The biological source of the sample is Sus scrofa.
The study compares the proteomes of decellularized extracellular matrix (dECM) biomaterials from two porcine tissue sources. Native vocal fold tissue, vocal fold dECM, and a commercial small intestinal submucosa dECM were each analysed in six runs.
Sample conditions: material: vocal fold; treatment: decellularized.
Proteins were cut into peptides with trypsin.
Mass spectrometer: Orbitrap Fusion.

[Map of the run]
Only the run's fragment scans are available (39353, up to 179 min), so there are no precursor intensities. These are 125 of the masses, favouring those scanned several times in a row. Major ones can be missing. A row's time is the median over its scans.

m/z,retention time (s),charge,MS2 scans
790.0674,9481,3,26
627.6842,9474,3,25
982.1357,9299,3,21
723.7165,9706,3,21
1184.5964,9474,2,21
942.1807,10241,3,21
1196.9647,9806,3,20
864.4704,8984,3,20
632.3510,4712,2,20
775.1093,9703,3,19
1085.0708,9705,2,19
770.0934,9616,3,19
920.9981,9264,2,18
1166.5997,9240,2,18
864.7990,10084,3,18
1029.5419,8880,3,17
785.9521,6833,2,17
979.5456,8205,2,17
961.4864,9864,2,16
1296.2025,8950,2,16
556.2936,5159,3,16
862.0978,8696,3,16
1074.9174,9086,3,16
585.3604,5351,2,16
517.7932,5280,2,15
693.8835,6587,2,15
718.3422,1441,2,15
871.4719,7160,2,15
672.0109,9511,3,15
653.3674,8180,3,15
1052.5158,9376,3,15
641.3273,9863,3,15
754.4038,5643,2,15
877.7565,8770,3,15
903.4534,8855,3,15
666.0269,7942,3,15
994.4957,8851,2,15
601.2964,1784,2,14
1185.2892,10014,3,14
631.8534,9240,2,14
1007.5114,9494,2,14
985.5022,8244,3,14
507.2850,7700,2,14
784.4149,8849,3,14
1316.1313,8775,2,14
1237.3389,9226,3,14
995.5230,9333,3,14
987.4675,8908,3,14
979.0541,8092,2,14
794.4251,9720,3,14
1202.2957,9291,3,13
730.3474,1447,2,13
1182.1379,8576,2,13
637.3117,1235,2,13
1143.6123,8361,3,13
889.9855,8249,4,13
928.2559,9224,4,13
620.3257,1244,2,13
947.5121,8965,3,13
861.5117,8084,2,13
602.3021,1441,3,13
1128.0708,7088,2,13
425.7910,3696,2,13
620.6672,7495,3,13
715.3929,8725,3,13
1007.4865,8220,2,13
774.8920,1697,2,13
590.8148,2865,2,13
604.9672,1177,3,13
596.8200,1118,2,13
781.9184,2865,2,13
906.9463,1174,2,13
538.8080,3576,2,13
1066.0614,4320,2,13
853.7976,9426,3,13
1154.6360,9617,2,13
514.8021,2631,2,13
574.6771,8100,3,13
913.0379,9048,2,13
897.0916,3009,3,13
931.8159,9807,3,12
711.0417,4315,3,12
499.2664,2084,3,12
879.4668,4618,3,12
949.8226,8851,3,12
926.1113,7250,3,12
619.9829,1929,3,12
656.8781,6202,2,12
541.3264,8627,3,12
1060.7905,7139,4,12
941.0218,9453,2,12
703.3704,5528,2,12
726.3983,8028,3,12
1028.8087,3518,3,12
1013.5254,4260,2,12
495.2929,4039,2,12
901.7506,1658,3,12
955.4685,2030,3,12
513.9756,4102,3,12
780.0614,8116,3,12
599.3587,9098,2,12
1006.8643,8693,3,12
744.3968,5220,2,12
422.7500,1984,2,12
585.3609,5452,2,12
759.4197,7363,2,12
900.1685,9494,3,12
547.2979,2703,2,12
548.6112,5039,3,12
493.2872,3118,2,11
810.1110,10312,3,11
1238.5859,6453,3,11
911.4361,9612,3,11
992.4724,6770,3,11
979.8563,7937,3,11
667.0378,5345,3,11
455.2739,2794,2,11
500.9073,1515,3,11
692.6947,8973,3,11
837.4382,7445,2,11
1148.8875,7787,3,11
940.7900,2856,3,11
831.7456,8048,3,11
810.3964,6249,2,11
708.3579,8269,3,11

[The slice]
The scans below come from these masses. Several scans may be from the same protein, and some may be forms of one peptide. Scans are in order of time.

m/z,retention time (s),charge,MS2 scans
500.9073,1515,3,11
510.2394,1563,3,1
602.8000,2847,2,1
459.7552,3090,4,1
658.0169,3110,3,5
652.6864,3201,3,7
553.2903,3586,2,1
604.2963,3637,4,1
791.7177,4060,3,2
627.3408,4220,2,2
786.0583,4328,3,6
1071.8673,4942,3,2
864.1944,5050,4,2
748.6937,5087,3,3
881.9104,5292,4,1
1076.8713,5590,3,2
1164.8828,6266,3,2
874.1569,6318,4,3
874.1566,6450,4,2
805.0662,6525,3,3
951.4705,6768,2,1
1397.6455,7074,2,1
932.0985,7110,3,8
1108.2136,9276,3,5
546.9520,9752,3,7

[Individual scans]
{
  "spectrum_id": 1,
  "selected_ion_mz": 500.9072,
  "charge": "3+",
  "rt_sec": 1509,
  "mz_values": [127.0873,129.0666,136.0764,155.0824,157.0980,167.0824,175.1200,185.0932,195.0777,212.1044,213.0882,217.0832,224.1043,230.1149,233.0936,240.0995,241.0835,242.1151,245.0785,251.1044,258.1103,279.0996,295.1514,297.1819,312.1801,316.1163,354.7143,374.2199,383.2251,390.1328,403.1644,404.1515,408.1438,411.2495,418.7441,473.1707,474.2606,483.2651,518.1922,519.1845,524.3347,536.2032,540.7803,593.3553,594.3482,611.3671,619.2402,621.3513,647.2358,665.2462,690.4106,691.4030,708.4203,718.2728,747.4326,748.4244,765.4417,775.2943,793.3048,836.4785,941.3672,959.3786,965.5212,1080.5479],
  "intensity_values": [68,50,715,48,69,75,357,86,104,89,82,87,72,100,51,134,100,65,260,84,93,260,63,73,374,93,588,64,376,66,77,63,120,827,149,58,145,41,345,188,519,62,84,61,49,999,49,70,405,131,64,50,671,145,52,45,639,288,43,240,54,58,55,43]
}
Peaks accounted for: 611.3671 = y5; 411.2495 = y3; 136.0764 = imm. Y; 708.4203 = y6; 765.4417 = y7; 354.7143 = y6^2; 524.3347 = y4; 647.2358 = b5-H2O; 383.2251 = y7^2; 312.1801 = y2; 175.1200 = y1; 518.1922 = b4-H2O; 775.2943 = b7-H2O; 245.0785 = DE internal; 279.0996 = YD internal; 836.4785 = y8; 418.7441 = y8^2; 474.2606 = y9-H2O^2; 718.2728 = b6-H2O; 240.0995 = b2-H2O; 665.2462 = b5; 408.1438 = EYD internal; 241.0835 = b2-NH3; 230.1149 = a2; 258.1103 = b2; 316.1163 = DEA internal; 217.0832 = DE-CO internal; 185.0932 = PS internal; 540.7803 = y10^2; 251.1044 = YD-CO internal; 403.1644 = b3-H2O; 167.0824 = PS-H2O internal; 297.1819 = y5-H2O^2; 224.1043 = GPS-H2O internal; 157.0980 = PS-CO internal; 127.0873 = GP-CO internal; 390.1328 = EYD-H2O internal; 242.1151 = GPS internal; 690.4106 = y6-H2O; 374.2199 = y7-H2O^2; 295.1514 = y2-NH3; 404.1515 = b3-NH3; 536.2032 = b4; 593.3553 = y5-H2O; 959.3786 = b9-H2O; 965.5212 = y9; 747.4326 = y7-H2O; 129.0666 = AG internal; 155.0824 = GP internal; 793.3048 = b7; 1080.5479 = y10; 483.2651 = y9^2
Best hit: QEYDEAGPSIVHR (high, 99%)
Protein: Actin, alpha skeletal muscle (ACTA1, P68137)

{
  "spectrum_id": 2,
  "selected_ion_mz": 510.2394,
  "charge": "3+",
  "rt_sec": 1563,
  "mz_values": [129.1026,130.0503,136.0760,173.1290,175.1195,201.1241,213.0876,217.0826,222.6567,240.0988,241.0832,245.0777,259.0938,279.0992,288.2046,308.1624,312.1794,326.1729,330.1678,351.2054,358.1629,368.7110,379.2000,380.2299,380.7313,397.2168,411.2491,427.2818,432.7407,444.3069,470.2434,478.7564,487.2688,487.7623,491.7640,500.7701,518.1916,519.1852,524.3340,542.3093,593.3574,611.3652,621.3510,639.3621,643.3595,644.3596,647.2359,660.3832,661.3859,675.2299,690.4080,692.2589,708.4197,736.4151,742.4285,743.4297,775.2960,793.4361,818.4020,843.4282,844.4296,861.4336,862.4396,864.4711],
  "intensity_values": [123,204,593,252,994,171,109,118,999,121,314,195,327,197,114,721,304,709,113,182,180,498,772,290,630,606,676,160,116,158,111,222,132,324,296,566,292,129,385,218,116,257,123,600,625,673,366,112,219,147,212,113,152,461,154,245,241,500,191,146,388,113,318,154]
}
Against scan 1, this peptide measures about 28.00 Da heavier. The peaks in common include that scan's y1, y2, y3 and y4. Shifted by that mass, divided by the ion's charge: that scan's y5 to 639.3621, y6 to 736.4151, y6^2 to 368.7110, y7 to 793.4361, y8 to 864.4711.
Peaks accounted for: 175.1195 = y1; 308.1624 = PS[+27.9949]I-H2O internal; 326.1729 = PS[+27.9949]I internal; 411.2491 = y3; 639.3621 = y5; 136.0760 = imm. Y; 793.4361 = y7; 368.7110 = y6^2; 736.4151 = y6; 524.3340 = y4; 647.2359 = b5-H2O; 241.0832 = b2-NH3; 312.1794 = y2; 518.1916 = b4-H2O; 775.2960 = b7-H2O; 864.4711 = y8; 621.3510 = y5-H2O; 240.0988 = b2-H2O; 432.7407 = y8^2
Best hit: QEYDEAGPS[+27.9949]IVHR (fairly high, 90%)
Protein: Actin, alpha skeletal muscle (ACTA1, P68137)

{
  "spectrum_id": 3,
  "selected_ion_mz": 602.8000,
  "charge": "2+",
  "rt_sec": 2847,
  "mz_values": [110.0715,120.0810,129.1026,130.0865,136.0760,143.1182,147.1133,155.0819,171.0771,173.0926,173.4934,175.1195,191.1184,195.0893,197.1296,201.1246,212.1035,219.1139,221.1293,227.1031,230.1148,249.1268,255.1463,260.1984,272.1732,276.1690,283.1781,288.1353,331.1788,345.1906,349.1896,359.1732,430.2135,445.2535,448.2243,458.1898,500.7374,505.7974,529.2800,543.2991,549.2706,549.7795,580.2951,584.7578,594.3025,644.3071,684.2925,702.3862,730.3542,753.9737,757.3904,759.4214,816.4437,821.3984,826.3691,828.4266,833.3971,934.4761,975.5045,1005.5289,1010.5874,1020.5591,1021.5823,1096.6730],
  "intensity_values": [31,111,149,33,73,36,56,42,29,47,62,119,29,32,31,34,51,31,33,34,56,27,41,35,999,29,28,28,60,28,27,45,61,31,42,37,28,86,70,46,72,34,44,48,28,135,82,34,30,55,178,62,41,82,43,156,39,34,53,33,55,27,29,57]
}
Peaks accounted for: 272.1732 = y2; 757.3904 = y7; 828.4266 = y8; 644.3071 = y6; 175.1195 = y1; 120.0810 = imm. F; 529.2800 = y5; 430.2135 = b5-H2O; 230.1148 = b3; 975.5045 = y9; 212.1035 = b3-H2O; 543.2991 = b6-H2O; 359.1732 = b4-H2O; 448.2243 = b5; 255.1463 = y2-NH3; 221.1293 = TF-CO internal; 219.1139 = FA internal; 191.1184 = FA-CO internal; 594.3025 = prec-NH3^2; 249.1268 = TF internal
Best hit: AGTFALDAADPR (high, 99%)
Protein: Basement membrane-specific heparan sulfate proteoglycan core protein (LAMA1, A0A8D0NM36)

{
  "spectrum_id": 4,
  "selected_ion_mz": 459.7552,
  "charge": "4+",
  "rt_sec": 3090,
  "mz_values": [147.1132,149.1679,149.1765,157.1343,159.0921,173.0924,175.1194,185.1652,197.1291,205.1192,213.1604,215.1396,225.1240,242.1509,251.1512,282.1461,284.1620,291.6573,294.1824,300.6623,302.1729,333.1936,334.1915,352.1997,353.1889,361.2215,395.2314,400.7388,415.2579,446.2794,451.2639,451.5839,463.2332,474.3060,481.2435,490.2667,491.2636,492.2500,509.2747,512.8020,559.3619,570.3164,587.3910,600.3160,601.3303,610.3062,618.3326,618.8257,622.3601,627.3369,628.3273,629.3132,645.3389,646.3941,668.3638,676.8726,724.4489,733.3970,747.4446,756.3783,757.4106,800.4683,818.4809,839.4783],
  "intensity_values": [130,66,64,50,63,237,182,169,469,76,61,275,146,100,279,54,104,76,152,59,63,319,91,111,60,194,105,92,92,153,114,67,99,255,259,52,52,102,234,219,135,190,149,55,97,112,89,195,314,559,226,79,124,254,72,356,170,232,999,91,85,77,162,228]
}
Peaks accounted for: 627.3369 = y11^2; 676.8726 = y12^2; 215.1396 = a2; 474.3060 = y4; 839.4783 = y7; 512.8020 = y9^2; 618.8257 = y11-NH3^2; 361.2215 = y3; 570.3164 = y10^2; 175.1194 = y1; 724.4489 = y6; 587.3910 = y5; 225.1240 = b2-H2O; 242.1509 = IGA internal; 618.3326 = y11-H2O^2; 668.3638 = y12-NH3^2; 451.5839 = y12^3; 282.1461 = b3-H2O; 490.2667 = b10-H2O^2
Best hit: EIGAIVNDGKDHLISVR (high, 99%)
Protein: Laminin subunit alpha-3 (LAMA3, F1SBB3)
Probable second peptide in the scan: LHTEFQLNTFK, charge 3, m/z 459.91; its peaks: 147.1132 = y1; 251.1512 = b2; 294.1824 = y2; 352.1997 = b3; 395.2314 = y3; 481.2435 = b4; 509.2747 = y4; 622.3601 = y5

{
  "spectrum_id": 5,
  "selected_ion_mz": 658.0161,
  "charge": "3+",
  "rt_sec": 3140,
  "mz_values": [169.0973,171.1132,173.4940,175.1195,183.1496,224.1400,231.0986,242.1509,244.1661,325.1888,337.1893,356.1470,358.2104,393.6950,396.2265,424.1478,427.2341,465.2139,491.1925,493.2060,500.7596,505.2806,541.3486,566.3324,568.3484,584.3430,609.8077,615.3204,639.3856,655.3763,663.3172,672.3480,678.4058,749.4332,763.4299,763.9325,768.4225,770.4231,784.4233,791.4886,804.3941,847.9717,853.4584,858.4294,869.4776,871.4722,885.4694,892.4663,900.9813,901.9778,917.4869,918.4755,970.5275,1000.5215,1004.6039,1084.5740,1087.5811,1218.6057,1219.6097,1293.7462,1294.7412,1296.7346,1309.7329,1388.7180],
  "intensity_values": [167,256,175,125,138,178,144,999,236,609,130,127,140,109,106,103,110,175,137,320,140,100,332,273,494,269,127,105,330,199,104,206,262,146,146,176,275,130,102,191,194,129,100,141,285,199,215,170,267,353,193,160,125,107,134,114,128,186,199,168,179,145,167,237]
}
Peaks accounted for: 584.3430 = y5; 171.1132 = b2; 1388.7180 = b13; 244.1661 = y2; 885.4694 = y8; 655.3763 = y6; 892.4663 = y16-H2O^2; 1309.7329 = y12; 358.2104 = y3; 1087.5811 = b10; 663.3172 = b6; 784.4233 = y7
Best hit: VAPEEHPTLLTEAP[+15.9949]LNPK (very low, 15%); alternatively VAPEEHP[+15.9949]TLLTEAPLNPK (very low, 15%)
These differ only in where the modification sits.
Protein: Actin, alpha skeletal muscle (ACTA1, P68137), if the peptide is right

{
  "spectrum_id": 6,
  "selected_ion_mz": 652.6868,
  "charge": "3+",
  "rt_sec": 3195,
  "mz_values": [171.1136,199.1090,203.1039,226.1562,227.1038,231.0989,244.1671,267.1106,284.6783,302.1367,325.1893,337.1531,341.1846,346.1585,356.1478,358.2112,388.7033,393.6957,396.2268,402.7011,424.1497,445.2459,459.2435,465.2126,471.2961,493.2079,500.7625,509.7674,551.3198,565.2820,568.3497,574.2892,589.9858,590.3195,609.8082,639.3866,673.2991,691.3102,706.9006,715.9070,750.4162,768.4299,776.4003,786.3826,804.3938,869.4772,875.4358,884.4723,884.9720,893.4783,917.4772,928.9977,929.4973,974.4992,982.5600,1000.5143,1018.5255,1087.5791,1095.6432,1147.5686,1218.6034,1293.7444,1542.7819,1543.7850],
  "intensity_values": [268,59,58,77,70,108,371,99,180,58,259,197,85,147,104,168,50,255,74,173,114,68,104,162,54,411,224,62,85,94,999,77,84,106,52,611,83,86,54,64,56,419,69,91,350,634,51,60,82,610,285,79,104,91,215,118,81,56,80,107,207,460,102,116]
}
Peaks accounted for: 568.3497 = y5; 869.4772 = y8; 639.3866 = y6; 893.4783 = y16^2; 1293.7444 = y12; 768.4299 = y7; 493.2079 = PEEH internal; 244.1671 = y2; 171.1136 = b2; 325.1893 = PLN internal; 982.5600 = y9; 284.6783 = y5^2; 358.2112 = y3; 465.2126 = EHPT internal; 231.0989 = TE internal; 356.1478 = PEE internal; 929.4973 = y17^2 isotope; 267.1106 = EH internal; 974.4992 = b9; 691.3102 = PEEHPT internal; 341.1846 = y3-NH3; 551.3198 = y5-NH3; 884.9720 = y16-NH3^2; 1095.6432 = y10; 928.9977 = y17^2; 226.1562 = y2-H2O; 396.2268 = APLN internal; 227.1038 = PE internal; 715.9070 = y13^2; 884.4723 = y16-H2O^2; 199.1090 = PT internal; 302.1367 = TEA internal; 203.1039 = TE-CO internal; 750.4162 = y7-H2O; 1087.5791 = b10; 471.2961 = y4; 706.9006 = y13-H2O^2
Best hit: VAPEEHPTLLTEAPLNPK (high, 99%)
Protein: Actin, alpha skeletal muscle (ACTA1, P68137)

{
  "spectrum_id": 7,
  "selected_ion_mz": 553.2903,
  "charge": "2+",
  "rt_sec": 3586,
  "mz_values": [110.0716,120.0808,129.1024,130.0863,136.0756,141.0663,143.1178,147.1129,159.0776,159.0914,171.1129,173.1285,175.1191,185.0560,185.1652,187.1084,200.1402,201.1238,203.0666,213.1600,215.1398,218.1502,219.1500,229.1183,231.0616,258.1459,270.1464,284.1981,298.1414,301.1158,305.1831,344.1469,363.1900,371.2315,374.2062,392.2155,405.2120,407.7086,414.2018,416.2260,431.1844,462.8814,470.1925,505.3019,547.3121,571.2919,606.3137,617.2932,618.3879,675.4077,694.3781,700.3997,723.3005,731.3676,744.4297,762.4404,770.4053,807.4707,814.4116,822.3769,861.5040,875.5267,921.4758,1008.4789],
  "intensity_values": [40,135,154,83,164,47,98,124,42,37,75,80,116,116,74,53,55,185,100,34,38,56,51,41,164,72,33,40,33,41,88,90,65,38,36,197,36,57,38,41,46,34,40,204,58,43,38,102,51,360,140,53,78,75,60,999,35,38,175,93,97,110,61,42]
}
Peaks accounted for: 762.4404 = y8; 675.4077 = y7; 505.3019 = y5; 392.2155 = y4; 201.1238 = y2-NH3; 231.0616 = b2; 129.1024 = y1-H2O; 147.1129 = y1; 875.5267 = y9; 203.0666 = a2; 143.1178 = GI-CO internal; 344.1469 = b3; 305.1831 = y3; 130.0863 = y1-NH3; 171.1129 = GI internal; 258.1459 = ISG internal; 744.4297 = y8-H2O; 218.1502 = y2; 200.1402 = y2-H2O; 618.3879 = y6; 141.0663 = SA-H2O internal; 431.1844 = b4; 159.0776 = SA internal; 229.1183 = DI internal; 470.1925 = b5-H2O; 284.1981 = GII internal; 371.2315 = ISGI internal; 374.2062 = y4-H2O
Best hit: DDISGIISSAK (high, 99%)
Protein: Laminin subunit alpha-3 (LAMA3, F1SBB3)

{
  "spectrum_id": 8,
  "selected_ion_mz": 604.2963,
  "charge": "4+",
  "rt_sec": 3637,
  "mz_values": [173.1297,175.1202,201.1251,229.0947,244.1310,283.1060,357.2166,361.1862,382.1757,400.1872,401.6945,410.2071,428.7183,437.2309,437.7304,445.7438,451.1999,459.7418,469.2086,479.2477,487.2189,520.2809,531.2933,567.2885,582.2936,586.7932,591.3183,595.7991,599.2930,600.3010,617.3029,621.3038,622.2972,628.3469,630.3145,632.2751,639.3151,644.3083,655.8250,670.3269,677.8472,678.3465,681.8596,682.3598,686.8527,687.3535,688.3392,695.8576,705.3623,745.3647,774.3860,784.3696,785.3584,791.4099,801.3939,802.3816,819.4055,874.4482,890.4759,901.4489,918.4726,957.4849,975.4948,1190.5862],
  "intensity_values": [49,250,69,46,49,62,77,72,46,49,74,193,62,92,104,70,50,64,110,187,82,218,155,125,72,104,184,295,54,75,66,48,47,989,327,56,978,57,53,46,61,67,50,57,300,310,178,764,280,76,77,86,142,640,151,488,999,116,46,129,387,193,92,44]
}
Peaks accounted for: nothing assigned
Best hit: unidentified

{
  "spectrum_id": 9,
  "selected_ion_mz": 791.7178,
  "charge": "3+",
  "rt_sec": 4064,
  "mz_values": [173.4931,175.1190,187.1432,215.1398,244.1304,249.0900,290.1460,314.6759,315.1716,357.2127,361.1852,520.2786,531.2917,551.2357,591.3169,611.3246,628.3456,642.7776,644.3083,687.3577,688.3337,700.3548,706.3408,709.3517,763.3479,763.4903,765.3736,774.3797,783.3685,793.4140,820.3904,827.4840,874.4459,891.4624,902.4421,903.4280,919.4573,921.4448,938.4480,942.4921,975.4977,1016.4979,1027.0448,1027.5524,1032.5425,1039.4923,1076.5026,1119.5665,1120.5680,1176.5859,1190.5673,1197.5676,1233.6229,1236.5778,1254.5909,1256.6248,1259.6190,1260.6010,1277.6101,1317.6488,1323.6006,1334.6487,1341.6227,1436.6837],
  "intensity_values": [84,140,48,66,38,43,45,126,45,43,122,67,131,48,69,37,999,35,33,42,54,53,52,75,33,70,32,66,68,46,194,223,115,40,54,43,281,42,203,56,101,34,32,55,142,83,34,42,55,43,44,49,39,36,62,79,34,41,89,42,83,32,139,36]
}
Peaks accounted for: 628.3456 = y6; 919.4573 = b8; 938.4480 = y8; 820.3904 = b7; 1032.5425 = b9; 175.1190 = y1; 1341.6227 = y13; 531.2917 = y5; 314.6759 = y6^2; 361.1852 = y3; 874.4459 = y8-CH4SO; 975.4977 = y9-CH4SO; 1323.6006 = y13-H2O; 1039.4923 = y9; 709.3517 = b14-H2O^2; 591.3169 = b5; 783.3685 = b15-NH3^2; 520.2786 = b4; 774.3797 = y7-NH3; 1254.5909 = y12; 1120.5680 = b10 isotope; 902.4421 = b8-NH3; 688.3337 = b6-H2O; 706.3408 = b6; 1197.5676 = y11; 290.1460 = y2; 249.0900 = TM[+15.9949] internal; 1176.5859 = b11; 357.2127 = b3; 1119.5665 = b10; 1317.6488 = b13-NH3; 891.4624 = a8; 1233.6229 = b12; 244.1304 = b2; 611.3246 = y6-NH3; 1236.5778 = y12-H2O; 1436.6837 = y14-H2O; 1334.6487 = b13
Best hit: KDLYAN[+0.9840]NVLSGGTTM[+15.9949]YPGIADR (fairly high, 85%); alternatively KDLYANN[+0.9840]VLSGGTTM[+15.9949]YPGIADR (very low, 10%)
These differ only in where the modification sits.
Protein: a variant or close relative of Actin, alpha skeletal muscle (ACTA1, P68137)

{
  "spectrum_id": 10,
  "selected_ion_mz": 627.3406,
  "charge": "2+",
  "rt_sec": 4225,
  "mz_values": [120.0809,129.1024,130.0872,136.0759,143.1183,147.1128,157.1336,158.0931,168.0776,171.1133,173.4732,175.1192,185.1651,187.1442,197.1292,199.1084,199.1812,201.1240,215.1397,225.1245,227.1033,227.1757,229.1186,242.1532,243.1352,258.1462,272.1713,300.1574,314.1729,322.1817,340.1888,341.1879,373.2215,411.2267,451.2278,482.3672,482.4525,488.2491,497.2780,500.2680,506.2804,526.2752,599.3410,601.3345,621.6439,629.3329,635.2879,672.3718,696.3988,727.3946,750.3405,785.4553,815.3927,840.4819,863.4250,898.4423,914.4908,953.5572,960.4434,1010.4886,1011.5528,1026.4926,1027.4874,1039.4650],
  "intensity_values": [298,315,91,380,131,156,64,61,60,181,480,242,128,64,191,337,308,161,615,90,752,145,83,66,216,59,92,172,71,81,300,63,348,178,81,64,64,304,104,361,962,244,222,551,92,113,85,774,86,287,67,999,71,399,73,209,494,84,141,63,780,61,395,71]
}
Peaks accounted for: 785.4553 = y7; 506.2804 = y9^2; 1011.5528 = y9; 672.3718 = y6; 227.1033 = PE internal; 215.1397 = a2; 601.3345 = y5; 914.4908 = y8; 373.2215 = y3; 199.1084 = TP internal; 488.2491 = y4; 340.1888 = b3; 175.1192 = y1; 243.1352 = b2; 171.1133 = TP-CO internal; 411.2267 = PELA internal; 300.1574 = ALD internal; 201.1240 = LD-CO internal; 497.2780 = y9-H2O^2; 272.1713 = y2; 225.1245 = b2-H2O; 229.1186 = LD internal; 322.1817 = b3-H2O; 314.1729 = ELA internal; 158.0931 = y1-NH3
Best hit: ELPELALDTPR (high, 99%)
Protein: Programmed cell death protein 4 (PDCD4, A0A8D1AM09)

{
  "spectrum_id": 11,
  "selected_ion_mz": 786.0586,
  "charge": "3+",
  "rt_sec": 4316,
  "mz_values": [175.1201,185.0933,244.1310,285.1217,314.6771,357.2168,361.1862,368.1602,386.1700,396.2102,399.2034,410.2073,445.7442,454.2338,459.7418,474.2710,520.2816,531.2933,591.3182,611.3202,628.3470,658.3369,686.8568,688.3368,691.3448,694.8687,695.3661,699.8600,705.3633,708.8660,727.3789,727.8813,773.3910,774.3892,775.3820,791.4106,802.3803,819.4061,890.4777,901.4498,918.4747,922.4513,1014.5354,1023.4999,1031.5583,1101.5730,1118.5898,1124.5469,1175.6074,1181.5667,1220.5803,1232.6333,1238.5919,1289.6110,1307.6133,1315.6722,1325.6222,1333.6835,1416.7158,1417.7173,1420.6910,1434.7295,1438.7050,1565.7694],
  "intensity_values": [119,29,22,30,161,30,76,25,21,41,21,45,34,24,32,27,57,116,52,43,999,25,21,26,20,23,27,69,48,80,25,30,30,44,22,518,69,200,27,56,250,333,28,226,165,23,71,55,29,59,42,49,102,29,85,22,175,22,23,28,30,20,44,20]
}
Compared with scan 9, the neutral mass is about 16.98 Da lighter. Shared peaks include scan 9's b3, b4, b5, y1, y3, y5, y6 and y6^2.
Peaks accounted for: 628.3470 = y6; 791.4106 = y7; 922.4513 = y8; 918.4747 = b8; 1023.4999 = y9; 819.4061 = b7; 1325.6222 = y13; 1031.5583 = b9; 314.6771 = y6^2; 175.1201 = y1; 531.2933 = y5; 1238.5919 = y12; 1307.6133 = y13-H2O; 708.8660 = b14-H2O^2; 361.1862 = y3; 1118.5898 = b10; 802.3803 = b7-NH3; 1181.5667 = y11; 520.2816 = b4; 901.4498 = b8-NH3; 1124.5469 = y10; 591.3182 = b5; 1232.6333 = b12; 705.3633 = b6; 410.2073 = b7^2; 1438.7050 = y14; 774.3892 = y7-NH3; 611.3202 = y6-NH3; 1220.5803 = y12-H2O; 396.2102 = y7^2; 459.7418 = b8^2; 1420.6910 = y14-H2O; 773.3910 = y7-H2O; 357.2168 = b3; 1175.6074 = b11; 1014.5354 = b9-NH3; 1417.7173 = b14-NH3; 890.4777 = a8; 474.2710 = y4; 688.3368 = b6-NH3; 658.3369 = b13-H2O^2; 454.2338 = PGIAD internal; 1416.7158 = b14-H2O; 1101.5730 = b10-NH3; 1315.6722 = b13-H2O; 1333.6835 = b13; 244.1310 = b2; 399.2034 = ANNV internal; 1434.7295 = b14; 1565.7694 = b15
Best hit: KDLYANNVLSGGTTMYPGIADR (high, 99%)
Protein: a variant or close relative of Actin, alpha skeletal muscle (ACTA1, P68137)

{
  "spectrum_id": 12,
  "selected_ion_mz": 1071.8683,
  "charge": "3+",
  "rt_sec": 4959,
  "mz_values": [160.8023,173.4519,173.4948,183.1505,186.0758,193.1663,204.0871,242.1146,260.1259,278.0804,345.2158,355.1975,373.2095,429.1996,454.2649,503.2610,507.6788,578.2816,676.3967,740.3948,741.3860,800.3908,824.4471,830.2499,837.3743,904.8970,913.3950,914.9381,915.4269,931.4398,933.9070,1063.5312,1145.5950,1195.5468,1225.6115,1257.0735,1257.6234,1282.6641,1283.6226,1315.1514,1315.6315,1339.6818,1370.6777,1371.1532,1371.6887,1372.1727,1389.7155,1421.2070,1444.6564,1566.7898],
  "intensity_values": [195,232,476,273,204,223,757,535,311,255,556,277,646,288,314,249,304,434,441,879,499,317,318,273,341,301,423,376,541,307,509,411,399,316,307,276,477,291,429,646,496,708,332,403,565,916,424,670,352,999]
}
Peaks accounted for: 740.3948 = y6; 1339.6818 = y25-CH4SO^2; 1421.2070 = y26^2; 373.2095 = b4; 1315.1514 = y24^2; 1371.6887 = y25^2; 345.2158 = a4; 242.1146 = b3-H2O; 1257.6234 = y23^2; 676.3967 = y6-CH4SO; 454.2649 = b5-H2O; 260.1259 = b3; 1225.6115 = y23-CH4SO^2; 355.1975 = b4-H2O
Best hit: TTGIVLDSGDGVTHN[+0.9840]VPIYEGYALPHAIM[+15.9949]R (very low, 20%); alternatively TTGIVLDSGDGVTHNVPIYEGYALPHAIM[+15.9949]R[+0.9840] (very low, 5%)
These differ only in where the modification sits.
Protein: Actin, alpha skeletal muscle (ACTA1, P68137), if the peptide is right

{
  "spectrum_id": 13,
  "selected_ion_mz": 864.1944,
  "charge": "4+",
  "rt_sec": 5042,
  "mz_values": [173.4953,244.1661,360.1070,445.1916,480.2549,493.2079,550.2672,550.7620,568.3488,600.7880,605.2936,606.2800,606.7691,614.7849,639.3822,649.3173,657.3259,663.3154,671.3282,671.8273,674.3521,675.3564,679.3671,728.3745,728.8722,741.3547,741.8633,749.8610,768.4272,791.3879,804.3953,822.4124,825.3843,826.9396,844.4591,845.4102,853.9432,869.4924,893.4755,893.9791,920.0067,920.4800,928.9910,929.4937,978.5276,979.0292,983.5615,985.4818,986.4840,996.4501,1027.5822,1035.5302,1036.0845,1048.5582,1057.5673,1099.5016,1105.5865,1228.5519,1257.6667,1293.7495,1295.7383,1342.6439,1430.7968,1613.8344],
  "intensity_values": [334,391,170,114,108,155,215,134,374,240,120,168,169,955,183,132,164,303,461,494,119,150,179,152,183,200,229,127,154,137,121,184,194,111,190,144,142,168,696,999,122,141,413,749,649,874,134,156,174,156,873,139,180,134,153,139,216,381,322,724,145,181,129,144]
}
Against scan 6, this peptide measures about 1497.71 Da heavier. Shared peaks include scan 6's y2, y5, y6, y7, y12, y16^2 and y17^2.
Peaks accounted for: 893.9791 = y16^2 isotope; 614.7849 = b9^2; 979.0292 = y18^2 isotope; 929.4937 = y17^2 isotope; 1293.7495 = y12; 893.4755 = y16^2; 978.5276 = y18^2; 671.8273 = b10^2 isotope; 671.3282 = b10^2; 928.9910 = y17^2; 244.1661 = y2; 1228.5519 = b9; 568.3488 = y5; 741.8633 = b11-NH3^2 isotope; 550.2672 = b8^2; 741.3547 = b11-NH3^2; 822.4124 = b6; 639.3822 = y6; 986.4840 = b7 isotope; 657.3259 = b5-H2O; 985.4818 = b7; 493.2079 = PEEH internal; 768.4272 = y7; 920.4800 = y17-NH3^2; 1099.5016 = b8; 1048.5582 = y19-NH3^2; 1430.7968 = y13; 749.8610 = b11^2; 804.3953 = b6-H2O
Best hit: IWHHTFYNELR[+0.9840]VAPEEHPTLLTEAPLNPK (high, 99%)
Protein: Actin, alpha skeletal muscle (ACTA1, P68137)

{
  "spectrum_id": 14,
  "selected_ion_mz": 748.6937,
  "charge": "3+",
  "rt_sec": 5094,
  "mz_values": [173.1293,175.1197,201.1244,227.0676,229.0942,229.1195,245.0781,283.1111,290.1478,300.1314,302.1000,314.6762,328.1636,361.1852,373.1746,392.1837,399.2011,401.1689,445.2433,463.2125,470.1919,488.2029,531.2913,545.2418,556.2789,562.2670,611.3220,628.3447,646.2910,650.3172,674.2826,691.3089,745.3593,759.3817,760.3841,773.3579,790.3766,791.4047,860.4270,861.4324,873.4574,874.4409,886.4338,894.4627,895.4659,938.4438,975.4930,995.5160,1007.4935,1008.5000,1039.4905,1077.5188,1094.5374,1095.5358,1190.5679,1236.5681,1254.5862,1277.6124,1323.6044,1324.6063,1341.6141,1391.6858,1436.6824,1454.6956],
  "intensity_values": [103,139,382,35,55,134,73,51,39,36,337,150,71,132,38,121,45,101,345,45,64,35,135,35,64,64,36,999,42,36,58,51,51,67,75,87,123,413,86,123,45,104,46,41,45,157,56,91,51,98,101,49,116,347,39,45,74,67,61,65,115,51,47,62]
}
Relative to scan 11, the neutral mass is about 112.09 Da lighter. The peaks in common include scan 11's y1, y3, y5, y6, y6^2 and y7.
Peaks accounted for: 628.3447 = y6; 791.4047 = y7; 201.1244 = a2; 938.4438 = y8; 314.6762 = y6^2; 175.1197 = y1; 531.2913 = y5; 229.1195 = b2; 361.1852 = y3; 790.3766 = b7; 392.1837 = b3; 1341.6141 = y13; 874.4409 = y8-CH4SO; 1039.4905 = y9; 773.3579 = b7-NH3; 1254.5862 = y12; 328.1636 = NNV internal; 1277.6124 = y13-CH4SO; 1324.6063 = y13-H2O isotope; 1454.6956 = y14; 1323.6044 = y13-H2O; 674.2826 = b6-NH3; 975.4930 = y9-CH4SO; 229.0942 = NN internal; 691.3089 = b6; 1436.6824 = y14-H2O; 886.4338 = b8-NH3; 399.2011 = ANNV internal; 1236.5681 = y12-H2O; 290.1478 = y2; 300.1314 = ANN internal; 611.3220 = y6-NH3
Best hit: DLYANNVLSGGTTM[+15.9949]YPGIADR (high, 99%)
Protein: a variant or close relative of Actin, alpha skeletal muscle (ACTA1, P68137)

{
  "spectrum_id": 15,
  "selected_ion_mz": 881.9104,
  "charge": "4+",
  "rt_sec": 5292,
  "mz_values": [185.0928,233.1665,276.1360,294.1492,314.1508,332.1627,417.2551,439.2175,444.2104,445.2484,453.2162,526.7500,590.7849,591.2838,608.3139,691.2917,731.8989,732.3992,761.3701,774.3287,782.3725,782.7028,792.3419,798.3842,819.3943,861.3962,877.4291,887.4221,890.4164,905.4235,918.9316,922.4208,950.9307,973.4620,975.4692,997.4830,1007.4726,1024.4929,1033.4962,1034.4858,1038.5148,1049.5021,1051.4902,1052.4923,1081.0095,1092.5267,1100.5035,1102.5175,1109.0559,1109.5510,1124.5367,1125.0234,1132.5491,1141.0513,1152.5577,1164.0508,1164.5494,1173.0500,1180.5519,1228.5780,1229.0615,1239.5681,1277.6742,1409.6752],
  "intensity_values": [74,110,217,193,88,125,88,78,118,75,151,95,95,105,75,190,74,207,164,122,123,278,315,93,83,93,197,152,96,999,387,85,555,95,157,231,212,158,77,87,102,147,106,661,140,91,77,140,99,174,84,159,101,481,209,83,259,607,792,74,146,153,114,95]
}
Peaks accounted for: 905.4235 = b7; 1180.5519 = b9; 1052.4923 = b8; 1173.0500 = y21^2; 950.9307 = y17^2; 1141.0513 = y21-CH4SO^2; 918.9316 = y17-CH4SO^2; 792.3419 = b6; 782.7028 = y21^3 isotope; 1164.5494 = y21-NH3^2; 276.1360 = FQ internal; 1007.4726 = y18^2; 1152.5577 = a9; 877.4291 = a7; 294.1492 = y2; 691.2917 = b5; 1024.4929 = a8; 975.4692 = y18-CH4SO^2; 1239.5681 = y10; 887.4221 = b7-H2O; 453.2162 = b7^2; 1081.0095 = y19^2; 1102.5175 = y9; 332.1627 = PSF internal; 782.3725 = y21^3; 774.3287 = b6-H2O; 444.2104 = b7-H2O^2; 591.2838 = y5-NH3; 1038.5148 = y9-CH4SO; 890.4164 = y16-CH4SO^2; 973.4620 = y8; 1409.6752 = y12; 526.7500 = b8^2; 590.7849 = b9^2; 314.1508 = PSF-H2O internal; 1034.4858 = b8-H2O; 922.4208 = y16^2; 1164.0508 = y21-H2O^2; 608.3139 = y5; 445.2484 = PSFI internal; 1228.5780 = y22-NH3^2; 185.0928 = PS internal
Best hit: FRC[+58.0055]PETLFQPSFIGM[+15.9949]ESAGIHETTYNSIM[+15.9949]K (high, 99%)
Protein: Actin, alpha skeletal muscle (ACTA1, P68137)

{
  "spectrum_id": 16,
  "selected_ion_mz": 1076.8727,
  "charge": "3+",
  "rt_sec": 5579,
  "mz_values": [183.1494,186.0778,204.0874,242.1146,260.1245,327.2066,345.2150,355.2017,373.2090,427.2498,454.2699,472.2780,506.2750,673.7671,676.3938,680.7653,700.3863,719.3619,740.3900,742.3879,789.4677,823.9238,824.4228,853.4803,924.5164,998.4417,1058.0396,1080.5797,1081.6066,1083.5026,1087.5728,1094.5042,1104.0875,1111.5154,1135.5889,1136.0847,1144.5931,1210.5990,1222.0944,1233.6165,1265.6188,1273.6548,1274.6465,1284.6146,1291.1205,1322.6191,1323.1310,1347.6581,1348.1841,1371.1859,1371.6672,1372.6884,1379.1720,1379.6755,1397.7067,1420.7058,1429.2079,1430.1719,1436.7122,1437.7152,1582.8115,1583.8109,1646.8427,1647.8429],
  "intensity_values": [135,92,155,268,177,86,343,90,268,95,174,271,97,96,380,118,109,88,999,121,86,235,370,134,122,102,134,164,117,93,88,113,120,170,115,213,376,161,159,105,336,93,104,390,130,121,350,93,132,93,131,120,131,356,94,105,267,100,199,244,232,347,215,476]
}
Peaks accounted for: 740.3900 = y6; 1284.6146 = b25-H2O^2; 676.3938 = y6-CH4SO; 1144.5931 = y10; 824.4228 = y14^2 isotope; 1379.6755 = y25^2 isotope; 1323.1310 = y24^2 isotope; 345.2150 = a4; 472.2780 = b5; 242.1146 = b3-H2O; 373.2090 = b4; 1437.7152 = y12 isotope; 823.9238 = y14^2; 1646.8427 = y14; 1136.0847 = y20^2 isotope; 1436.7122 = y12; 260.1245 = b3; 454.2699 = b5-H2O; 853.4803 = y7; 1379.1720 = y25^2; 924.5164 = y8; 1322.6191 = y24^2; 1135.5889 = y20^2; 700.3863 = b7; 506.2750 = y4; 1397.7067 = b27^2; 1273.6548 = y11; 355.2017 = b4-H2O; 1087.5728 = y9
Best hit: TTGIVLDSGDGVTH[+15.9949]NVPIYEGYALPHAIM[+15.9949]R (medium, 65%)
Protein: Actin, alpha skeletal muscle (ACTA1, P68137), if the peptide is right

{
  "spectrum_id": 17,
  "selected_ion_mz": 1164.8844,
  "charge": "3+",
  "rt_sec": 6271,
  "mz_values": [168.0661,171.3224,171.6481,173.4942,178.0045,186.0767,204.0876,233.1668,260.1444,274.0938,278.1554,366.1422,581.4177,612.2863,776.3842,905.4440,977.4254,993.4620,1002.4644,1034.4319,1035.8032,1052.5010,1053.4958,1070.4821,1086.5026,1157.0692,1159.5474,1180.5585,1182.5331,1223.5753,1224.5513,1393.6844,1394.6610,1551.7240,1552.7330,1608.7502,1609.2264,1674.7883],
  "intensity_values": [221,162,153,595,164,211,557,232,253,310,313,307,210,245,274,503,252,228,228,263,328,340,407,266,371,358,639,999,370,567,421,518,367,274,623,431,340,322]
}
Against scan 15, the neutral mass is about 31.98 Da lighter. Recurring here: scan 15's b8 and b9. Shifted by that mass, divided by the ion's charge: that scan's y21^2 to 1157.0692.
Peaks accounted for: 1180.5585 = b9; 1223.5753 = y10; 1393.6844 = y12; 1053.4958 = b8 isotope; 1086.5026 = y9; 1157.0692 = y21^2; 1052.5010 = b8; 278.1554 = y2; 1551.7240 = y14; 776.3842 = y14^2; 1070.4821 = b19-NH3^2; 260.1444 = y2-H2O; 612.2863 = y10^2
Best hit: FRC[+58.0055]PETLFQPSFIGMESAGIHETTYNSIMK (low, 60%)
Protein: Actin, alpha skeletal muscle (ACTA1, P68137), if the peptide is right

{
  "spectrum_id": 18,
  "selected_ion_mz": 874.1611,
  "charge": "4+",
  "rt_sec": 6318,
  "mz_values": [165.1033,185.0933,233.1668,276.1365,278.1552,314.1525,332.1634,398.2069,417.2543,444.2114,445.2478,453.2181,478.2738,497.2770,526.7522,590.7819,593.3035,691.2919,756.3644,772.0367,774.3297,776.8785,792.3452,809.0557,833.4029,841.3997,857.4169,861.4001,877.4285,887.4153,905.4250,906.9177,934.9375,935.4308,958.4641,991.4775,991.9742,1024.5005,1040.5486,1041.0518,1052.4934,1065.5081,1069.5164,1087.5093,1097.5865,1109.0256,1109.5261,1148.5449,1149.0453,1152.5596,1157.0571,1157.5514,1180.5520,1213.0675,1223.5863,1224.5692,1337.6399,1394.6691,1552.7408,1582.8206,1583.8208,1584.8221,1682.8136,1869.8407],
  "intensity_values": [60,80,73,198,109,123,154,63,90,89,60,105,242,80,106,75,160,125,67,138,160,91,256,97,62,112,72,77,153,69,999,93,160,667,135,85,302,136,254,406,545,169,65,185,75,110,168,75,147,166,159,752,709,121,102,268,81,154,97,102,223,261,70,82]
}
Compared with scan 15, the neutral mass is about 31.00 Da lighter. Recurring here: scan 15's b5, b6, b7, b7^2, b8, b8^2, b9 and b9^2. Shifted by that mass, divided by the ion's charge: scan 15's y17^2 to 935.4308, y18^2 to 991.9742, y19^2 to 1065.5081, y21^2 to 1157.5514, y21^3 to 772.0367.
Peaks accounted for: 905.4250 = b7; 1157.5514 = y21^2; 1180.5520 = b9; 935.4308 = y17^2; 1052.4934 = b8; 991.9742 = y18^2; 1224.5692 = y10; 792.3452 = b6; 478.2738 = y4; 276.1365 = FQ internal; 1087.5093 = y9; 1065.5081 = y19^2; 1109.5261 = y20^2 isotope; 1152.5596 = a9; 593.3035 = y5; 774.3297 = b6-H2O; 332.1634 = PSF internal; 1394.6691 = y12; 877.4285 = a7; 1149.0453 = y21-NH3^2; 772.0367 = y21^3; 1024.5005 = a8; 958.4641 = y8; 691.2919 = b5; 314.1525 = PSF-H2O internal; 1213.0675 = y22-NH3^2; 1109.0256 = y20^2; 278.1552 = y2; 526.7522 = b8^2; 453.2181 = b7^2; 1552.7408 = y14; 776.8785 = y14^2; 444.2114 = b7-H2O^2; 1869.8407 = y17; 1337.6399 = y11; 185.0933 = PS internal; 1148.5449 = y21-H2O^2; 590.7819 = b9^2; 857.4169 = y7; 887.4153 = b7-H2O; 756.3644 = y6; 445.2478 = PSFI internal
Best hit: FRC[+58.0055]PETLFQPSFIGMESAGIHETTYN[+0.9840]SIMK (high, 99%)
Protein: Actin, alpha skeletal muscle (ACTA1, P68137)

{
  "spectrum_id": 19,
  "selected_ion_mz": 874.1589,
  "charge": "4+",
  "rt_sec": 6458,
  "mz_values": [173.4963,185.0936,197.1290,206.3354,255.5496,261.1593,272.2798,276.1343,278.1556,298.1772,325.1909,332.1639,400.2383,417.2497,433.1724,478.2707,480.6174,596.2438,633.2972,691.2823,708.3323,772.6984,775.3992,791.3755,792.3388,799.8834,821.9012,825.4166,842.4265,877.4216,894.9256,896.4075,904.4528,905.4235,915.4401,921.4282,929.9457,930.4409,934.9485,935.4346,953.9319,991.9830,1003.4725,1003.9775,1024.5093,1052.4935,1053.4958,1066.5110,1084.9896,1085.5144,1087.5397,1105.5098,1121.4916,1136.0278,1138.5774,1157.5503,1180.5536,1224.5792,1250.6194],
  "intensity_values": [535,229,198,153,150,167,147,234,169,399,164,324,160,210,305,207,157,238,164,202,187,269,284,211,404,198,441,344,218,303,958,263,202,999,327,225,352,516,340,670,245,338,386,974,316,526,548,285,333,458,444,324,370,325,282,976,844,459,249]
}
Same precursor as scan 18, but 2 min later. Shared peaks include scan 18's b8, b9, y2, y4, y10, y17^2, y18^2 and y21^2.
Peaks accounted for: 905.4235 = b7; 1157.5503 = y21^2; 1180.5536 = b9; 935.4346 = y17^2; 1053.4958 = b8 isotope; 1052.4935 = b8; 1224.5792 = y10; 792.3388 = b6; 991.9830 = y18^2; 332.1639 = PSF internal; 478.2707 = y4; 691.2823 = b5; 278.1556 = y2
Best hit: FRC[+58.0055]PETLFQPSFIGMESAGIHETTYN[+0.9840]SIMK (medium, 80%)
Protein: Actin, alpha skeletal muscle (ACTA1, P68137), if the peptide is right

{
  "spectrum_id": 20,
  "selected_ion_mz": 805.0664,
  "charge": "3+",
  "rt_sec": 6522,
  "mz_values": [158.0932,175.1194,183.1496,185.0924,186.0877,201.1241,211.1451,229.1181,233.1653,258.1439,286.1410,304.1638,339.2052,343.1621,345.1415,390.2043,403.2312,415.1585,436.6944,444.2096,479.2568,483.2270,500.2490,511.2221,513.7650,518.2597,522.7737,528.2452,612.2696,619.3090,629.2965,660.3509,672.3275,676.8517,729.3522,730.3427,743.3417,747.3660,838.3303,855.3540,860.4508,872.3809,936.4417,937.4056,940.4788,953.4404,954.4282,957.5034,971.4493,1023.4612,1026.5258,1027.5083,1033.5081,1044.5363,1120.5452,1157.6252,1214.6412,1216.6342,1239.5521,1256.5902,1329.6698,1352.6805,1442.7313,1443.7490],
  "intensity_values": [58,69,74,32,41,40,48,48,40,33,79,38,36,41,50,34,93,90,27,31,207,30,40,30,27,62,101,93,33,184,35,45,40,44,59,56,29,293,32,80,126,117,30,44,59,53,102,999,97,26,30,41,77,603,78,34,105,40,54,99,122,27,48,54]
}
Peaks accounted for: 957.5034 = y8; 1044.5363 = y9; 747.3660 = y6; 479.2568 = y8^2; 619.3090 = y5; 860.4508 = y7; 1329.6698 = y12; 872.3809 = b8; 1214.6412 = y11; 954.4282 = b9-NH3; 522.7737 = y9^2; 1256.5902 = b12; 971.4493 = b9; 528.2452 = b5; 403.2312 = y3; 415.1585 = b4; 855.3540 = b8-NH3; 286.1410 = LDG internal; 183.1496 = PI-CO internal; 175.1194 = y1; 518.2597 = y4; 940.4788 = y8-NH3; 729.3522 = y6-H2O; 158.0932 = a2; 730.3427 = y6-NH3; 1239.5521 = b12-NH3; 953.4404 = b9-H2O; 345.1415 = TNE internal; 211.1451 = PI internal; 229.1181 = DI internal; 343.1621 = NDI internal; 1027.5083 = y9-NH3; 186.0877 = b2; 500.2490 = y4-H2O; 201.1241 = LS internal; 304.1638 = y2; 339.2052 = PIQ internal; 629.2965 = b6; 1157.6252 = y10; 258.1439 = GLS internal; 612.2696 = b6-NH3; 185.0924 = SP internal; 444.2096 = NDIT internal; 511.2221 = b5-NH3; 1026.5258 = y9-H2O; 743.3417 = b7; 513.7650 = y9-H2O^2
Best hit: NANDITNEVLDGLSPIQTDVER (high, 99%)
Protein: Laminin subunit alpha-3 (LAMA3, F1SBB3)

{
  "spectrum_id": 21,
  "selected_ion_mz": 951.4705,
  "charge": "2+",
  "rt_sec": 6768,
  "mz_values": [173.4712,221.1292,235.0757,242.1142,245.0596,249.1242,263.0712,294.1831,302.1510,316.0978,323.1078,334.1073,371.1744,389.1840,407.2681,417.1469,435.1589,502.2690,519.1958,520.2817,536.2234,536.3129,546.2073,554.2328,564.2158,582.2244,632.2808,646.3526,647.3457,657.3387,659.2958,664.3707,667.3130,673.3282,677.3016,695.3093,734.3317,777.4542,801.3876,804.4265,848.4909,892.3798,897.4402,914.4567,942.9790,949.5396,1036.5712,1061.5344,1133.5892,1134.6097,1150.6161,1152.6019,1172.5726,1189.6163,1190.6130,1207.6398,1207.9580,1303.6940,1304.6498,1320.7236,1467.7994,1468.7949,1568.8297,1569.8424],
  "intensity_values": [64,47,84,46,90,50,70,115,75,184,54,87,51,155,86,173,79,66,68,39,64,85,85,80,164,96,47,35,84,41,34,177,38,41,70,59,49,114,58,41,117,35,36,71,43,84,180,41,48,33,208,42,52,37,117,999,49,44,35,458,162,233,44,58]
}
Peaks accounted for: 1207.6398 = y11; 1320.7236 = y12; 1468.7949 = y13 isotope; 1150.6161 = y10; 316.0978 = b3-H2O; 1036.5712 = y9; 664.3707 = y5; 417.1469 = b4-H2O; 564.2158 = b5-H2O; 1467.7994 = y13; 1190.6130 = y11-NH3; 848.4909 = y7; 294.1831 = y2; 777.4542 = y6; 582.2244 = b5; 245.0596 = b2-H2O; 334.1073 = b3; 407.2681 = y3; 536.3129 = y4; 235.0757 = a2; 949.5396 = y8; 647.3457 = y5-NH3; 554.2328 = a5; 435.1589 = b4; 677.3016 = b6-H2O; 263.0712 = b2; 695.3093 = b6; 1569.8424 = y14 isotope; 249.1242 = TF internal; 1133.5892 = y10-NH3; 221.1292 = TF-CO internal; 1303.6940 = y12-NH3; 1568.8297 = y14; 667.3130 = a6; 1189.6163 = y11-H2O; 646.3526 = y5-H2O
Best hit: M[+15.9949]S[+27.9949]ATFIGNSTAIQELFK (low, 60%); alternatively [+27.9949]-M[+15.9949]SATFIGNSTAIQELFK (very low, 25%)
These differ only in where the modification sits.
Protein: Tubulin beta chain (P02554)

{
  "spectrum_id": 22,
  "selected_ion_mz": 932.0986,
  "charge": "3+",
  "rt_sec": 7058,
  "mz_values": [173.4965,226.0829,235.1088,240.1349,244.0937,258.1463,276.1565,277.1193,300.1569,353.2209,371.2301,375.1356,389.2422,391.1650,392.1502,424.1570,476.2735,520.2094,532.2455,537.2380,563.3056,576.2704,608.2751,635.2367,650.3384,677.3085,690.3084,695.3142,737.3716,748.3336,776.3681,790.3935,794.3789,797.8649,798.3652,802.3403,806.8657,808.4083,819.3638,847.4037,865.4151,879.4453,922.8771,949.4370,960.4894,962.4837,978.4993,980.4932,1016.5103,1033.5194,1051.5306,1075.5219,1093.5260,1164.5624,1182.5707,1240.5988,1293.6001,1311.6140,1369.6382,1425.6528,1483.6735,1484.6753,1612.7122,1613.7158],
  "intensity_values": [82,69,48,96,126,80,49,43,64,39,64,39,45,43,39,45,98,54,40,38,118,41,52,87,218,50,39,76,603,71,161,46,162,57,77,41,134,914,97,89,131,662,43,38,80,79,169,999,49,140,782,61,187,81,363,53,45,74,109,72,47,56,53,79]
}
Peaks accounted for: 980.4932 = y10; 808.4083 = y8; 1051.5306 = y11; 879.4453 = y9; 737.3716 = y7; 1182.5707 = y12; 650.3384 = y6; 1093.5260 = b9; 978.4993 = b8; 794.3789 = b6; 776.3681 = b6-H2O; 1033.5194 = y11-H2O; 806.8657 = b13^2; 865.4151 = b7; 244.0937 = EN internal; 563.3056 = y5; 1369.6382 = b11; 476.2735 = y4; 240.1349 = b2-H2O; 847.4037 = b7-H2O; 1164.5624 = y12-H2O; 258.1463 = b2; 960.4894 = b8-H2O; 962.4837 = y10-H2O; 1613.7158 = b13 isotope; 798.3652 = b13-H2O^2 isotope; 695.3142 = b5; 1311.6140 = y13; 1425.6528 = y14; 226.0829 = EN-H2O internal; 300.1569 = ALD internal; 371.2301 = b3; 1075.5219 = b9-H2O; 797.8649 = b13-H2O^2; 1484.6753 = b12 isotope; 520.2094 = FENE internal; 1240.5988 = b10; 1612.7122 = b13; 276.1565 = y2; 1483.6735 = b12; 790.3935 = y8-H2O; 389.2422 = y3; 424.1570 = C[+58.0055]YV internal; 1293.6001 = y13-H2O; 391.1650 = FEN internal; 277.1193 = FE internal; 532.2455 = b4; 375.1356 = NEM internal; 353.2209 = b3-H2O; 537.2380 = LC[+58.0055]YV internal
Best hit: EKLC[+58.0055]YVALDFENEMATAASSSSLEK (high, 99%)
Protein: Actin, alpha skeletal muscle (ACTA1, P68137)

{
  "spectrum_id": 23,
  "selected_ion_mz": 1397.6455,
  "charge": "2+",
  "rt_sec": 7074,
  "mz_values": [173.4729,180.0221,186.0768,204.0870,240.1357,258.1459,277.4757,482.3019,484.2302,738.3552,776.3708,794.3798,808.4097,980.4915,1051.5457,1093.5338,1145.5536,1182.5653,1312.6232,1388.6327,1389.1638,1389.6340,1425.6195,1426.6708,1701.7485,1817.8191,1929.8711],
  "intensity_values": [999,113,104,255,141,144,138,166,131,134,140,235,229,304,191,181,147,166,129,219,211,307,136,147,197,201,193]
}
The same neutral mass as scan 22, in a different charge state and at about the same time. The peaks in common include scan 22's b2, b6, b9, y8, y10, y11 and y12.
Peaks accounted for: 980.4915 = y10; 794.3798 = b6; 808.4097 = y8; 1388.6327 = prec-H2O^2; 1701.7485 = y16; 1929.8711 = y18; 1051.5457 = y11; 1093.5338 = b9; 1182.5653 = y12; 258.1459 = b2; 240.1357 = b2-H2O; 776.3708 = b6-H2O
Best hit: EKLC[+58.0055]YVALDFENEMATAASSSSLEK (fairly high, 90%)
Protein: Actin, alpha skeletal muscle (ACTA1, P68137)

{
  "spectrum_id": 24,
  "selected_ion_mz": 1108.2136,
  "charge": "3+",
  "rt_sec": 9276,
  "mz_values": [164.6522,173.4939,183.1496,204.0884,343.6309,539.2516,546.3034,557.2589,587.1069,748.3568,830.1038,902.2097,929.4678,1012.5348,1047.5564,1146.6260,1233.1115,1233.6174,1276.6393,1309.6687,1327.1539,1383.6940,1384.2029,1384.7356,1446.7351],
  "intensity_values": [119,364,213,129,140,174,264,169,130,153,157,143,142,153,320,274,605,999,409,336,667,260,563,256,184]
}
Peaks accounted for: 1233.6174 = y22^2 isotope; 1327.1539 = y24^2; 1233.1115 = y22^2; 1384.2029 = y25^2 isotope; 1276.6393 = y23^2; 1309.6687 = y12; 1047.5564 = y10; 1146.6260 = y11; 546.3034 = y5; 1383.6940 = y25^2; 1446.7351 = y13; 539.2516 = b6-H2O; 557.2589 = b6; 748.3568 = y7
Best hit: DSSGPILTSPQTYMDGLLHYVSVISDNSGLR (fairly high, 90%)
Protein: Laminin subunit alpha-3 (LAMA3, F1SBB3)

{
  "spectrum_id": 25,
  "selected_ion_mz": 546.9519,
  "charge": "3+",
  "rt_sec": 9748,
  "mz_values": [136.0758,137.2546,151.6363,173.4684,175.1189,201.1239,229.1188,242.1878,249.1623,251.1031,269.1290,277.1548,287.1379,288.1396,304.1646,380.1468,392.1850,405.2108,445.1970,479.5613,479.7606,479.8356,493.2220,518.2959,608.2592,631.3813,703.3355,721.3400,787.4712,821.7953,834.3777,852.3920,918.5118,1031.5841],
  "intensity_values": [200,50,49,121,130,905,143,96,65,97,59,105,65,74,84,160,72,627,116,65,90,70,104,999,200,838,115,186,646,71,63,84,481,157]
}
Peaks accounted for: 518.2959 = y4; 201.1239 = a2; 631.3813 = y5; 787.4712 = y6; 405.2108 = y3; 918.5118 = y7; 608.2592 = b5; 136.0758 = imm. Y; 721.3400 = b6; 380.1468 = TDY internal; 1031.5841 = y8; 229.1188 = b2; 175.1189 = y1; 445.1970 = b4; 703.3355 = b6-H2O; 277.1548 = YL internal; 304.1646 = y2; 852.3920 = b7; 288.1396 = MK[+27.9949] internal; 392.1850 = DYL internal; 249.1623 = YL-CO internal; 287.1379 = y2-NH3; 834.3777 = b7-H2O
Best hit: DLTDYLMK[+27.9949]ILTER (fairly high, 90%)
Protein: Actin, alpha skeletal muscle (ACTA1, P68137) (or a close relative)

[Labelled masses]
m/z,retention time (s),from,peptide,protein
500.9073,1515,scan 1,QEYDEAGPSIVHR,ACTA1
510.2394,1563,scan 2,QEYDEAGPS[+27.9949]IVHR,ACTA1
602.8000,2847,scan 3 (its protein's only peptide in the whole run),AGTFALDAADPR,LAMA1 (rests on one peptide)
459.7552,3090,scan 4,EIGAIVNDGKDHLISVR,LAMA3
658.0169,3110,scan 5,VAPEEHPTLLTEAP[+15.9949]LNPK (only a guess),"ACTA1, if the peptide is right"
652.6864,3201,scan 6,VAPEEHPTLLTEAPLNPK,ACTA1
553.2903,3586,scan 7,DDISGIISSAK,LAMA3
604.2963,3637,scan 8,unknown,-
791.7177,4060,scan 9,KDLYAN[+0.9840]NVLSGGTTM[+15.9949]YPGIADR (site uncertain),a variant or close relative of ACTA1
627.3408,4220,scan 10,ELPELALDTPR,PDCD4
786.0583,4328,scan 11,KDLYANNVLSGGTTMYPGIADR,a variant or close relative of ACTA1
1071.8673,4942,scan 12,TTGIVLDSGDGVTHN[+0.9840]VPIYEGYALPHAIM[+15.9949]R (only a guess),"ACTA1, if the peptide is right"
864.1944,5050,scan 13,IWHHTFYNELR[+0.9840]VAPEEHPTLLTEAPLNPK,ACTA1
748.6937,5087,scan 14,DLYANNVLSGGTTM[+15.9949]YPGIADR,a variant or close relative of ACTA1
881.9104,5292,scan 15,FRC[+58.0055]PETLFQPSFIGM[+15.9949]ESAGIHETTYNSIM[+15.9949]K,ACTA1
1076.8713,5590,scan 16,TTGIVLDSGDGVTH[+15.9949]NVPIYEGYALPHAIM[+15.9949]R (uncertain),"ACTA1, if the peptide is right"
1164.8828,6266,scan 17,FRC[+58.0055]PETLFQPSFIGMESAGIHETTYNSIMK (uncertain),"ACTA1, if the peptide is right"
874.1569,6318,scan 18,FRC[+58.0055]PETLFQPSFIGMESAGIHETTYN[+0.9840]SIMK,ACTA1
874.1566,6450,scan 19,FRC[+58.0055]PETLFQPSFIGMESAGIHETTYN[+0.9840]SIMK (uncertain),"ACTA1, if the peptide is right"
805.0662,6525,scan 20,NANDITNEVLDGLSPIQTDVER,LAMA3
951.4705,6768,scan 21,M[+15.9949]S[+27.9949]ATFIGNSTAIQELFK (site uncertain),Tubulin beta chain (P02554)
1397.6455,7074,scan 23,EKLC[+58.0055]YVALDFENEMATAASSSSLEK,ACTA1
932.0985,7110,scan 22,EKLC[+58.0055]YVALDFENEMATAASSSSLEK,ACTA1
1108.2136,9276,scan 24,DSSGPILTSPQTYMDGLLHYVSVISDNSGLR,LAMA3
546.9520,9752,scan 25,DLTDYLMK[+27.9949]ILTER,ACTA1 (or a close relative)

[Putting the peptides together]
- Scans 1, 2, 6, 9, 11, 13, 14, 15, 18, 22, 23 and 25: 8 peptides of Actin, alpha skeletal muscle (ACTA1, P68137) or of its close relatives. Scans 5, 12, 16, 17 and 19 may belong here too.
- Scans 4, 7, 20 and 24: 4 peptides of Laminin subunit alpha-3 (LAMA3, F1SBB3). These scans cover residues 2290-2300, 2305-2326, 2680-2696 and 2841-2871 of its 3345 residues.